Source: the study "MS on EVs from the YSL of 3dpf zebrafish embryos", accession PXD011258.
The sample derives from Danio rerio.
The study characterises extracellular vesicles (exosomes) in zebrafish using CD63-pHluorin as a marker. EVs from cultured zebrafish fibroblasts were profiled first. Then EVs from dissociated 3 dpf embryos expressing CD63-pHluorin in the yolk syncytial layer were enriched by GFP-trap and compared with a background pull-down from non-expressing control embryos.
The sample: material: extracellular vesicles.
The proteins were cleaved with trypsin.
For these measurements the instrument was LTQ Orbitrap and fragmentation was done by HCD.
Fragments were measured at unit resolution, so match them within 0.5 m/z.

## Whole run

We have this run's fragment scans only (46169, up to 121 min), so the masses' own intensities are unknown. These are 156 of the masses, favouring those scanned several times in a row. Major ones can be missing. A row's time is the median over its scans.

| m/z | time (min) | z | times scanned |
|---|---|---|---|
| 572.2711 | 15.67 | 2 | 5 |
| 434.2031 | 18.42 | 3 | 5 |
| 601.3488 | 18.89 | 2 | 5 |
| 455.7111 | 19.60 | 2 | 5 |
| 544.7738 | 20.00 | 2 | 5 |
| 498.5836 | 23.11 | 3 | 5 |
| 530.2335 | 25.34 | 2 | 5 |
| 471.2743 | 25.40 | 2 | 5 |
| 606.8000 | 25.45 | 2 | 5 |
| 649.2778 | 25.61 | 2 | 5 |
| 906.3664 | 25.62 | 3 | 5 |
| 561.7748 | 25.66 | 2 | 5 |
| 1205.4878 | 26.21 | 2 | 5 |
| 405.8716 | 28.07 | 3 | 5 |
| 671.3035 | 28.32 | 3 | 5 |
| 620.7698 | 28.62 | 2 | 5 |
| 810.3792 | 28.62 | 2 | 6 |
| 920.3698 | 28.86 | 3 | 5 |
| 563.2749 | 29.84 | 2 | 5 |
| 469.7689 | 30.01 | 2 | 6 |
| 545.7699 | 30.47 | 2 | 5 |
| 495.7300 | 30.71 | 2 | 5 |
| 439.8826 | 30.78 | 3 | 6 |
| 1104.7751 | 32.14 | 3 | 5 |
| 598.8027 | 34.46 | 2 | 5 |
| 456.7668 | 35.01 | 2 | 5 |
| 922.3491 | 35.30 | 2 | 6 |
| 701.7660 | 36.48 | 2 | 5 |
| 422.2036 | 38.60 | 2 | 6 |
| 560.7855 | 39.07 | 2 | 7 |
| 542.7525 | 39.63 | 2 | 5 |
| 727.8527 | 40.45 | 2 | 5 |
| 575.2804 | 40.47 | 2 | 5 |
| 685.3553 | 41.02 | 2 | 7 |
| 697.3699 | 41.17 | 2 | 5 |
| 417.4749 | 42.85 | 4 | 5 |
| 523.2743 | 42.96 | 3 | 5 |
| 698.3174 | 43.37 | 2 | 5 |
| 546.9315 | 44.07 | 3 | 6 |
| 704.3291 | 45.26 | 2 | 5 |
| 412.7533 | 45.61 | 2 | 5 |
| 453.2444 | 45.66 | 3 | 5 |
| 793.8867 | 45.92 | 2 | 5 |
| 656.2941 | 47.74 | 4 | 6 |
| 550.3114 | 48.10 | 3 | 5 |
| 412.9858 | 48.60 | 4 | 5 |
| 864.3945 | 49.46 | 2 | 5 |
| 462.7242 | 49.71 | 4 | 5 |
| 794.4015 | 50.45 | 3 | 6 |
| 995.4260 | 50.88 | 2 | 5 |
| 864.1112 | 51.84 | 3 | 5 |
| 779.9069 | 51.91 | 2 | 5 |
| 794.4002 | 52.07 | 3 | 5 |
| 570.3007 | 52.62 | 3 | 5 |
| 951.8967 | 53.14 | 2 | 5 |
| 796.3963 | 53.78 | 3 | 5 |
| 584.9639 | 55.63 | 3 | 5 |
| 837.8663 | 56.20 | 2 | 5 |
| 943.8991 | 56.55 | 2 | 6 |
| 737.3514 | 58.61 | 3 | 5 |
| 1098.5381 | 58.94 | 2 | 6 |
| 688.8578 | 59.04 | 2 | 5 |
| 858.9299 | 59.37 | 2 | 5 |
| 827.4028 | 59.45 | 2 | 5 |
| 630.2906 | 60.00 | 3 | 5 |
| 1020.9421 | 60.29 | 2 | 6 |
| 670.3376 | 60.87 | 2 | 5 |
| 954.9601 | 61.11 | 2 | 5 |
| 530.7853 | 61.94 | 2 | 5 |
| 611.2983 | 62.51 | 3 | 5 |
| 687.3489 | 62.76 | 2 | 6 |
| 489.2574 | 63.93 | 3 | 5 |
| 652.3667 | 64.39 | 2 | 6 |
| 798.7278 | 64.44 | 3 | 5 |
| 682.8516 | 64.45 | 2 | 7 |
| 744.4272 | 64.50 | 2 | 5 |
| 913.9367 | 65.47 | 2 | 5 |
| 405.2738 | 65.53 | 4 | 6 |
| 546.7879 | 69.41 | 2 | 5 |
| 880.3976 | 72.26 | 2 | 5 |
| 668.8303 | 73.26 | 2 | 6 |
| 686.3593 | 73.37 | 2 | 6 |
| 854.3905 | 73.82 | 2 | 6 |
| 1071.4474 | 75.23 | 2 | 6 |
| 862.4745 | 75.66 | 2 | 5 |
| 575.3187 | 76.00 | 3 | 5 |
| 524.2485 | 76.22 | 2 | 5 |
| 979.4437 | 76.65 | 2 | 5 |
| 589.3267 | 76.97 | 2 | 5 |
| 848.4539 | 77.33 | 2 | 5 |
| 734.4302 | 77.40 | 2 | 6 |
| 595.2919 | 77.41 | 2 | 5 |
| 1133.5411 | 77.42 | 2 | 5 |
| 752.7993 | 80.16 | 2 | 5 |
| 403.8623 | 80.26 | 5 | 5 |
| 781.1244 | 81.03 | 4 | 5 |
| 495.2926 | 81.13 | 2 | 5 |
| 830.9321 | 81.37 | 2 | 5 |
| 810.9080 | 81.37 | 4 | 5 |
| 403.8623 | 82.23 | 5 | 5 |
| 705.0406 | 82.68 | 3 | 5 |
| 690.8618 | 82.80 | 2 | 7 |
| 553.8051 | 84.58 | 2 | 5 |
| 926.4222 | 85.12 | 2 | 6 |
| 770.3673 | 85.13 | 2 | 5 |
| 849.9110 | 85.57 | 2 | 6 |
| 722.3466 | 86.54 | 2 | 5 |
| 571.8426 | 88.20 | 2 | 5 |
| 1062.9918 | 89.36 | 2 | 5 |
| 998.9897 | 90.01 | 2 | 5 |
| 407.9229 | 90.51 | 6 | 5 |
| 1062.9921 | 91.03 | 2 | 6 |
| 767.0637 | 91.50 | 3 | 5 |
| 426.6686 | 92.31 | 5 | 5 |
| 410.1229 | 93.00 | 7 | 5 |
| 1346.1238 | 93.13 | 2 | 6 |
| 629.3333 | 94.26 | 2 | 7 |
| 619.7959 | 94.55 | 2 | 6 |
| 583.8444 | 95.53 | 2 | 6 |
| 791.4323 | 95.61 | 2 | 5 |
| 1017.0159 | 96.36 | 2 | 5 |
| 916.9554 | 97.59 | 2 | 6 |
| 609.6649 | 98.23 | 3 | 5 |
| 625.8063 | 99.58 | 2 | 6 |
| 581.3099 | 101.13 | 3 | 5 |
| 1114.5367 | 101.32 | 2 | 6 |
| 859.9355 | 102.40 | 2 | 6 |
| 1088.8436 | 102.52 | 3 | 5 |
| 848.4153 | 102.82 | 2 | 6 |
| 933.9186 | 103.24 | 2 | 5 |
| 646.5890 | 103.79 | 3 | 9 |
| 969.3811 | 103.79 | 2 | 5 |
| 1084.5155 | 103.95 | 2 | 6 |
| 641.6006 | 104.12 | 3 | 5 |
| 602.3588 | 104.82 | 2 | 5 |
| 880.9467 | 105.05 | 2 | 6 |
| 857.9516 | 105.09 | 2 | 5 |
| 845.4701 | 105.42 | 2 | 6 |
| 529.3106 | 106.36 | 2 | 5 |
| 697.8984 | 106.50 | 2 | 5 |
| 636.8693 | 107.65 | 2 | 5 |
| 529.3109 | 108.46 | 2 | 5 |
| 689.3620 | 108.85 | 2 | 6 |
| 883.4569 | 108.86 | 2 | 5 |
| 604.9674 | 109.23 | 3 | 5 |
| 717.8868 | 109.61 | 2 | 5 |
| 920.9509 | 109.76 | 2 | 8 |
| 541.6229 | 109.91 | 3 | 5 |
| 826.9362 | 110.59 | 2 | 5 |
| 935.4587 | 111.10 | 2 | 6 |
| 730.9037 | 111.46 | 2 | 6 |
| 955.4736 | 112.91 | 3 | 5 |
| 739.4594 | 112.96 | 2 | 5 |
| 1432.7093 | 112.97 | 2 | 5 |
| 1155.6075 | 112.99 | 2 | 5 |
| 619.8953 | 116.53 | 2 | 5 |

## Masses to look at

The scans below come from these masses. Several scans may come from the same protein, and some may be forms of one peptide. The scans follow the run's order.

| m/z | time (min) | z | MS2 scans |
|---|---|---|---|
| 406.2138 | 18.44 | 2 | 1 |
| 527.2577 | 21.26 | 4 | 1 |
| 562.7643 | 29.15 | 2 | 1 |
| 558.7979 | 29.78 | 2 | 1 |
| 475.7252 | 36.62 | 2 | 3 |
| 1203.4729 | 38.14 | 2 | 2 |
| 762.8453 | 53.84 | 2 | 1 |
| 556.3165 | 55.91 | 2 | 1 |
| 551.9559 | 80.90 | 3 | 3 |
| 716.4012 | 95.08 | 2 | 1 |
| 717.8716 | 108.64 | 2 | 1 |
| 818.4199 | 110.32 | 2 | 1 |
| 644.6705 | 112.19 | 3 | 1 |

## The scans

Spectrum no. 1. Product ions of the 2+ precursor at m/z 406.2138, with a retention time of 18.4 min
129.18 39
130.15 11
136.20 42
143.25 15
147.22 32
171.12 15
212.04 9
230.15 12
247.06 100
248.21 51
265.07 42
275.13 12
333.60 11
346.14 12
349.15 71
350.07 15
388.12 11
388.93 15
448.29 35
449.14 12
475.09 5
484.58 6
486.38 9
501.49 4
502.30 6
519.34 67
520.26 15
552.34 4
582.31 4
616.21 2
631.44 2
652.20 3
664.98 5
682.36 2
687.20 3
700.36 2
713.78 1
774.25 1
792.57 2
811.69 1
Call: EYAVTTK 99%
Protein: Vitellogenin 2 (vtg2, Q1MTC4)
Peak labels:
147.22  y1 +K
248.21  y2 +T
349.15  y3 +T
448.29  y4 +V
519.34  y5 +A
682.36  y6 +Y
129.18  y1-H2O
230.15  y2-H2O
502.30  y5-NH3
275.13  b2-H2O
346.14  b3-H2O
265.07  a2
136.20  imm(Y)
350.07  y3 isotope
449.14  y4 isotope
520.26  y5 isotope

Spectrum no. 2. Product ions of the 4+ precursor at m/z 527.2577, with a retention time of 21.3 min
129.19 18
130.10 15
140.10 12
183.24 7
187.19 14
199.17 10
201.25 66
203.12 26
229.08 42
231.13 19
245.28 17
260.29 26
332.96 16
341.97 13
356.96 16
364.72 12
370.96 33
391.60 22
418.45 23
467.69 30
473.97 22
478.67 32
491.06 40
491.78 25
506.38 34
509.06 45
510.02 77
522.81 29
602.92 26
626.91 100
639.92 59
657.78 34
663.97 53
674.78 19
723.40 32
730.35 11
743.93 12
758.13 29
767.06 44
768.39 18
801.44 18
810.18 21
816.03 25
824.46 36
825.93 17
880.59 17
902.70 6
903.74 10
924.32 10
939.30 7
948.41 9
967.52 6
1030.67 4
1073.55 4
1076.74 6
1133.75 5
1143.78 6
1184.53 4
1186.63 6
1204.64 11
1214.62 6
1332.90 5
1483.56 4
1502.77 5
Call: VETEDAEQKETAEKEEIK 99%
Protein: Protein GPR108 (gpr108, A0AC58G554)
Peak labels:
260.29  y2 +IK
1076.74  y9
1204.64  y10 +K
602.92  y10++
1332.90  y11 +Q
767.06  y13++ +AE
824.46  y14++ +D
939.30  y16++ +TE
626.91  y16+++
229.08  b2 +VE
1030.67  b9
924.32  b16++
129.19  y1-H2O
1186.63  y10-H2O
758.13  y13-H2O++
201.25  a2
522.81  parent-H2O++++

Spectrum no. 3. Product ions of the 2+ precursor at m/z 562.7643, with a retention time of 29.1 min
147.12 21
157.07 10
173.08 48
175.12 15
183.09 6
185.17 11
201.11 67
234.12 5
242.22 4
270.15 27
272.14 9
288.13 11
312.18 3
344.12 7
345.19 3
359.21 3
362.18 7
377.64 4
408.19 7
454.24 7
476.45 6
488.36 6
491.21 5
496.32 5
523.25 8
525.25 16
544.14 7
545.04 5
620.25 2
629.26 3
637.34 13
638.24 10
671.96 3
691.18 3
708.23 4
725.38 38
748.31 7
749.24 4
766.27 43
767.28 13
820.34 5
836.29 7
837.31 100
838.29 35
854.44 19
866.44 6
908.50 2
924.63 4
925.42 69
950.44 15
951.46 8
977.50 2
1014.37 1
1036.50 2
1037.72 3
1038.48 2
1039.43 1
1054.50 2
Call: SSIAENDNFK 99%
Protein: Vitellogenin 2 (vtg2, Q1MTC4)
Peak labels:
147.12  y1 +K
408.19  y3 +NF
523.25  y4 +D
637.34  y5 +N
766.27  y6 +E
837.31  y7 +A
950.44  y8 +I
175.12  b2 +SS
288.13  b3 +I
359.21  b4 +A
488.36  b5 +E
620.25  y5-NH3
748.31  y6-H2O
820.34  y7-NH3
157.07  b2-H2O
270.15  b3-H2O
767.28  y6 isotope
838.29  y7 isotope
951.46  y8 isotope

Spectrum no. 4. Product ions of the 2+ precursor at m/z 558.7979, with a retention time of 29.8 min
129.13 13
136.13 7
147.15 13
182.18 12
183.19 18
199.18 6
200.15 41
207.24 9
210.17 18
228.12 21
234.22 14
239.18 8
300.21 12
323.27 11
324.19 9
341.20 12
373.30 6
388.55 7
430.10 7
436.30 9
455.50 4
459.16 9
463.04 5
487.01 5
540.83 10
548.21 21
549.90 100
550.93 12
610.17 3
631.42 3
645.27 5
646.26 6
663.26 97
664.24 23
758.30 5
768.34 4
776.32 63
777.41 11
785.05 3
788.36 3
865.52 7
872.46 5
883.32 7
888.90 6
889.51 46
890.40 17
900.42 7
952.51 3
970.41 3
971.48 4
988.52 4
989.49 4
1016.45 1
Call: QVILN(deam)GQESK 98%
Protein: Vitellogenin 2 (vtg2, Q1MTC4)
Peak labels:
147.15  y1 +K
234.22  y2 +S
548.21  y5 +GQE
663.26  y6 +N(deam)
776.32  y7 +L
889.51  y8 +I
988.52  y9 +V
228.12  b2 +QV
341.20  b3 +I
883.32  b8
129.13  y1-H2O
645.27  y6-H2O
646.26  y6-NH3
758.30  y7-H2O
872.46  y8-NH3
971.48  y9-NH3
210.17  b2-H2O
436.30  b4-H2O
865.52  b8-H2O
952.51  b9-H2O
200.15  a2
323.27  b3-H2O or y6-H2O++
549.90  parent-H2O++
664.24  y6 isotope
777.41  y7 isotope
890.40  y8 isotope

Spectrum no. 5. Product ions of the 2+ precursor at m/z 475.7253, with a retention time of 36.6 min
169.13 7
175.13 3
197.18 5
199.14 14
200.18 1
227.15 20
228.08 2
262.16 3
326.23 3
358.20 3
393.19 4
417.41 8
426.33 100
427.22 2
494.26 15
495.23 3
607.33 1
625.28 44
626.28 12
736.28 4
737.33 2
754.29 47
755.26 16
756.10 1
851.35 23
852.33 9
Call: VPEMTMSR 99%
Protein: Vitellogenin 2 (vtg2, Q1MTC4)
Peak labels:
175.13  y1 +R
262.16  y2 +S
393.19  y3 +M
494.26  y4 +T
625.28  y5 +M
754.29  y6 +E
851.35  y7 +P
426.33  y7++
197.18  b2 +VP
326.23  b3 +E
607.33  y5-H2O
736.28  y6-H2O
417.41  y7-H2O++
169.13  a2
495.23  y4 isotope
626.28  y5 isotope
755.26  y6 isotope
852.33  y7 isotope

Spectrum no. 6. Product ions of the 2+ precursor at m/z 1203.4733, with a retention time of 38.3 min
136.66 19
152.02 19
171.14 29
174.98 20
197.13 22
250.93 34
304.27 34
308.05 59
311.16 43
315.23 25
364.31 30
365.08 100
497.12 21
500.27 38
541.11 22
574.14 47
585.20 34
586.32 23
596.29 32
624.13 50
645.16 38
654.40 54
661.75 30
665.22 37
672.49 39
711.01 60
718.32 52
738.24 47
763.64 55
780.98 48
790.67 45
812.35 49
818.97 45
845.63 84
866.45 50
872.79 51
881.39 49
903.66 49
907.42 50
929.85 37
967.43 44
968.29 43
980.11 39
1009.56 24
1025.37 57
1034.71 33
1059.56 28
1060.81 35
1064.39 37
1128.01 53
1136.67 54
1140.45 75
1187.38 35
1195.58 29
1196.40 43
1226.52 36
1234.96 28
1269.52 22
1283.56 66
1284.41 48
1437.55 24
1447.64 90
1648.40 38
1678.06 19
Call: no peptide assigned

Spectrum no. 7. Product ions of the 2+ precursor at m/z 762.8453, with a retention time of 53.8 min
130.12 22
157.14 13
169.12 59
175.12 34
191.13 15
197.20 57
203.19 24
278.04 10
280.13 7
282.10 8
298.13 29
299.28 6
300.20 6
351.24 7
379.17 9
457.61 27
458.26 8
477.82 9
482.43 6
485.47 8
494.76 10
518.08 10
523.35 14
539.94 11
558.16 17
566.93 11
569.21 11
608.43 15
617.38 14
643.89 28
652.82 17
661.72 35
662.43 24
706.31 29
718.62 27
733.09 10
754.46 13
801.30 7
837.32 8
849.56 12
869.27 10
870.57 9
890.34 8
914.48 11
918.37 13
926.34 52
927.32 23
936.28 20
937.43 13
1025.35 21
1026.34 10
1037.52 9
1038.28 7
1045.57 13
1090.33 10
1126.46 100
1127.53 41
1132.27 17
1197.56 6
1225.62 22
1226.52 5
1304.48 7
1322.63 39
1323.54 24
Call: TTPVTVGYHC(cam)MSTA 99%
Protein: Vitellogenin 2 (vtg2, Q1MTC4)
Peak labels:
191.13  y2 +TA
278.04  y3 +S
569.21  y5 +C(cam)M
706.31  y6 +H
869.27  y7 +Y
926.34  y8 +G
1025.35  y9 +V
1126.46  y10 +T
1225.62  y11 +V
1322.63  y12 +P
661.72  y12++
203.19  b2 +TT
300.20  b3 +P
1304.48  y12-H2O
282.10  b3-H2O
482.43  b5-H2O
801.30  b8-H2O
175.12  a2
927.32  y8 isotope
1026.34  y9 isotope
1127.53  y10 isotope
1226.52  y11 isotope
1323.54  y12 isotope

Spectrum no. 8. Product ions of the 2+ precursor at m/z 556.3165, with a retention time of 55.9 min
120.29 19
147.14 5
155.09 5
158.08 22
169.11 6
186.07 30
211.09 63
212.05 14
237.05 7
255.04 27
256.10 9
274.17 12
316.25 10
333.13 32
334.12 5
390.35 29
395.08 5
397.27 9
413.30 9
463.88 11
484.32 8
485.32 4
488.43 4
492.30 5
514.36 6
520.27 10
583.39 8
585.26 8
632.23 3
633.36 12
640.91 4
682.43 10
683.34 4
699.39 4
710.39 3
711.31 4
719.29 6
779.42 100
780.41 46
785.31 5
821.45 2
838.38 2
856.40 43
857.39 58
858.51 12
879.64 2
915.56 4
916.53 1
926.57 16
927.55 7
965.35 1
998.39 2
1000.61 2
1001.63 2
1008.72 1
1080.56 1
Call: NAFPVVSHLK 99%
Protein: Heterochromatin protein 1-binding protein 3 (hp1bp3, A0A8M1NV21)
Peak labels:
147.14  y1 +K
397.27  y3 +HL
484.32  y4 +S
583.39  y5 +V
682.43  y6 +V
779.42  y7 +P
390.35  y7++
926.57  y8 +F
463.88  y8++
186.07  b2 +NA
333.13  b3 +F
169.11  b2-NH3
316.25  b3-NH3
413.30  b4-NH3
158.08  a2
120.29  imm(F)
683.34  y6 isotope
780.41  y7 isotope
927.55  y8 isotope

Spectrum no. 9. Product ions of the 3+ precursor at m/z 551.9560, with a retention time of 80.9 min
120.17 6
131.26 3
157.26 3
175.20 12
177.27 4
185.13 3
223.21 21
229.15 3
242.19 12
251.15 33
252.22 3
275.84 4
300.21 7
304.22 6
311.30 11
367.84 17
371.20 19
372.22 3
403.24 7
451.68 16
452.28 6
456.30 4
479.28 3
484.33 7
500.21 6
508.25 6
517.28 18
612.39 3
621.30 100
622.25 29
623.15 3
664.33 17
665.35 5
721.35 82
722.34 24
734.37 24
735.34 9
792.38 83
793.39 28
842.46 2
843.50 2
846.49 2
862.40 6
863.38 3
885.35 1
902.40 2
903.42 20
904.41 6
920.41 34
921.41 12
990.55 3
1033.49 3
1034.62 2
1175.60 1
Call: HIPMAALQAGFNVER 99%
Protein: Vitellogenin 2 (vtg2, Q1MTC4)
Peak labels:
175.20  y1 +R
304.22  y2 +E
403.24  y3 +V
517.28  y4 +N
664.33  y5 +F
721.35  y6 +G
792.38  y7 +A
920.41  y8 +Q
1033.49  y9 +L
1175.60  y11 +AA
251.15  b2 +HI
479.28  b4 +PM
275.84  b5++ +A
621.30  b6 +A
311.30  b6++
734.37  b7 +L
367.84  b7++
862.40  b8 +Q
990.55  b10 +AG
500.21  y4-NH3
902.40  y8-H2O
903.42  y8-NH3
451.68  y8-H2O++
508.25  y9-H2O++
223.21  a2
120.17  imm(F)
622.25  b6 isotope
665.35  y5 isotope
722.34  y6 isotope
735.34  b7 isotope
793.39  y7 isotope
863.38  b8 isotope
904.41  y8-NH3 isotope
921.41  y8 isotope
1034.62  y9 isotope

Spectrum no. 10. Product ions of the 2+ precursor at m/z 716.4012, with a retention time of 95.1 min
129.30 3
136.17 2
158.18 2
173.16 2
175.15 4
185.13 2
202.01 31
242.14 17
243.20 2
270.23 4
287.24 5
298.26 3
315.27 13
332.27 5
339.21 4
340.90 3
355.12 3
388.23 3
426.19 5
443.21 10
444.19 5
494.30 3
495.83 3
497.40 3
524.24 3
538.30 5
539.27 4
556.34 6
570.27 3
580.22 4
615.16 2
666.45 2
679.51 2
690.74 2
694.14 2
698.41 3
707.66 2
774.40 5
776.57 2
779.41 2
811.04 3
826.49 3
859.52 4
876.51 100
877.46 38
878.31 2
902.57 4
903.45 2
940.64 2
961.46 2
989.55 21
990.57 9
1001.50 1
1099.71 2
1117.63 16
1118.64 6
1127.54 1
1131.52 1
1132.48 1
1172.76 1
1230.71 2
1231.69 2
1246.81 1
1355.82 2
Call: SNIQIPLQYLSR 99%
Protein: NPC intracellular cholesterol transporter 1 isoform X1 (npc1, A0A2R8Q2J0)
Peak labels:
175.15  y1 +R
666.45  y5
779.41  y6 +L
876.51  y7 +P
989.55  y8 +I
1117.63  y9 +Q
202.01  b2 +SN
315.27  b3 +I
443.21  b4 +Q
556.34  b5 +I
859.52  y7-NH3
1099.71  y9-H2O
298.26  b3-NH3
426.19  b4-NH3
287.24  a3
136.17  imm(Y)
877.46  y7 isotope
990.57  y8 isotope
1118.64  y9 isotope

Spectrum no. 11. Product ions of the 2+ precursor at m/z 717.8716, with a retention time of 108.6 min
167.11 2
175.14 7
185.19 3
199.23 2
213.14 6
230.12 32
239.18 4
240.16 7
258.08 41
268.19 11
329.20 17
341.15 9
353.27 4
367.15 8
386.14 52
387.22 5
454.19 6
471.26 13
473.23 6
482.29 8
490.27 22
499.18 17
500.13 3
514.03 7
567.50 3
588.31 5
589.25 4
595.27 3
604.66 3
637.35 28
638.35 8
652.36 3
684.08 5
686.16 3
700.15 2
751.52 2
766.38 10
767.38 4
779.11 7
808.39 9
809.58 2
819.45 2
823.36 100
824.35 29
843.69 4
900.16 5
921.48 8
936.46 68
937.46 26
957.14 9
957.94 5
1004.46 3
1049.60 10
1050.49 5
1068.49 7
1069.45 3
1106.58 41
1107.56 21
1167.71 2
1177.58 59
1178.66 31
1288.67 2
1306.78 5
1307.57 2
Call: (cam)-AEAGLLGEFPAFR 65%; or AE(cam)AGLLGEFPAFR 15%; or something else 20%
Positional isomers that this scan does not fully resolve.
Protein: Vitellogenin 2 (vtg2, Q1MTC4), if the peptide is right
Peak labels (first sequence):
175.14  y1 +R
490.27  y4 +PAF
637.35  y5 +F
766.38  y6 +E
823.36  y7 +G
936.46  y8 +L
1049.60  y9 +L
1106.58  y10 +G
1177.58  y11 +A
1306.78  y12 +E
258.08  b2 +(cam)-AE
329.20  b3 +A
386.14  b4 +G
499.18  b5 +L
473.23  y4-NH3
1288.67  y12-H2O
240.16  b2-H2O
230.12  a2
471.26  a5
387.22  b4 isotope
500.13  b5 isotope
638.35  y5 isotope
767.38  y6 isotope
824.35  y7 isotope
937.46  y8 isotope
1050.49  y9 isotope
1107.56  y10 isotope
1178.66  y11 isotope

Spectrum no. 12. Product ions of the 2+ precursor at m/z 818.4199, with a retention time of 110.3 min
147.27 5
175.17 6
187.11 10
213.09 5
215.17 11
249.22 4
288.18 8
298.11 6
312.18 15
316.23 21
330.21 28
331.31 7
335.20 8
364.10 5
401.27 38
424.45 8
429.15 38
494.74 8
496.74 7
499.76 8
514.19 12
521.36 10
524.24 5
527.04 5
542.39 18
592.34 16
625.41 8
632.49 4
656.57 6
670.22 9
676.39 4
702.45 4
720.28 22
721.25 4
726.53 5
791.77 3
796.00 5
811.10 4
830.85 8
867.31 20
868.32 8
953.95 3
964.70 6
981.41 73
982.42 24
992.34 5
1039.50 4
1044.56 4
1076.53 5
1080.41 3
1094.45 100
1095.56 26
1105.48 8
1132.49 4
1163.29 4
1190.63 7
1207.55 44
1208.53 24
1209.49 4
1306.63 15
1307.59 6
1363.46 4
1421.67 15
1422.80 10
Call: ITDVIINFQAWC(cam)R 99%
Protein: Myosin-9 isoform X1 (myh9b, A0AC58J082)
Peak labels:
175.17  y1 +R
335.20  y2 +C(cam)
521.36  y3 +W
592.34  y4 +A
720.28  y5 +Q
867.31  y6 +F
981.41  y7 +N
1094.45  y8 +I
1207.55  y9 +I
1306.63  y10 +V
1421.67  y11 +D
215.17  b2 +IT
330.21  b3 +D
429.15  b4 +V
542.39  b5 +I
1044.56  b9
1076.53  y8-H2O
1190.63  y9-NH3
312.18  b3-H2O
524.24  b5-H2O
187.11  a2
401.27  a4
514.19  a5
721.25  y5 isotope
868.32  y6 isotope
982.42  y7 isotope
1095.56  y8 isotope
1208.53  y9 isotope
1307.59  y10 isotope
1422.80  y11 isotope

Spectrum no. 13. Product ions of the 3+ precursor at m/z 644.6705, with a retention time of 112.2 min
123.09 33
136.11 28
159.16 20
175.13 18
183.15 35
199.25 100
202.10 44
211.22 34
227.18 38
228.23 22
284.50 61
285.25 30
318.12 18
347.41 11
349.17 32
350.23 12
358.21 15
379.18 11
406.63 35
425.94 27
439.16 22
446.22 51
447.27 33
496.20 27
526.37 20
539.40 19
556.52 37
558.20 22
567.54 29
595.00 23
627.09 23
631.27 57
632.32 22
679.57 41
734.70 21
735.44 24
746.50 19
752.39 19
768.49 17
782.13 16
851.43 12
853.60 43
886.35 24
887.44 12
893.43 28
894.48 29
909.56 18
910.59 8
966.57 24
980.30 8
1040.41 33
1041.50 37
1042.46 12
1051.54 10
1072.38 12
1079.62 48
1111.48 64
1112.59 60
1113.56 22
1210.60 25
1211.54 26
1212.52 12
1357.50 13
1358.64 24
Call: LLGYQFVAFFDK(cam)PSSR 70%; or something else 30%
Protein: Vitellogenin 2 (vtg2, Q1MTC4), if the peptide is right
Peak labels:
175.13  y1 +R
349.17  y3 +SS
446.22  y4 +P
631.27  y5 +K(cam)
746.50  y6 +D
893.43  y7 +F
1040.41  y8 +F
1111.48  y9 +A
556.52  y9++
1210.60  y10 +V
679.57  y11++ +F
496.20  y12+++ +Q
853.60  y14++ +GY
227.18  b2 +LL
558.20  b5-NH3
199.25  a2
136.11  imm(Y)
632.32  y5 isotope

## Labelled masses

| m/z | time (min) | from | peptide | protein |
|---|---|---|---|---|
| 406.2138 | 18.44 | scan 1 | EYAVTTK | vtg2 |
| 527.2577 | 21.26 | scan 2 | VETEDAEQKETAEKEEIK | gpr108 |
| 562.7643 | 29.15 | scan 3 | SSIAENDNFK | vtg2 |
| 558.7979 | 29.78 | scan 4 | QVILN(deam)GQESK | vtg2 |
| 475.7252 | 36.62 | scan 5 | VPEMTMSR | vtg2 |
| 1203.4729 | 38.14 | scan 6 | unassigned | - |
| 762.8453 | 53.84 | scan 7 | TTPVTVGYHC(cam)MSTA | vtg2 |
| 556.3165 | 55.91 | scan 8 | NAFPVVSHLK | hp1bp3 |
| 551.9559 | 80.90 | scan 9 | HIPMAALQAGFNVER | vtg2 |
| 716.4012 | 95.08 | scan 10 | SNIQIPLQYLSR | npc1 |
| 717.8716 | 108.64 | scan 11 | (cam)-AEAGLLGEFPAFR (uncertain) | vtg2, if the peptide is right |
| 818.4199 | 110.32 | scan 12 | ITDVIINFQAWC(cam)R | myh9b |
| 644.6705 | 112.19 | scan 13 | LLGYQFVAFFDK(cam)PSSR (uncertain) | vtg2, if the peptide is right |

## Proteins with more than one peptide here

- Scans 1, 3, 4, 5, 7 and 9: 6 peptides of Vitellogenin 2 (vtg2, Q1MTC4). These scans cover residues 1203-1212, 1237-1243, 1278-1292, 1318-1325, 1557-1566 and 1585-1598 of its 1631 residues. Scans 11 and 13 may belong here too.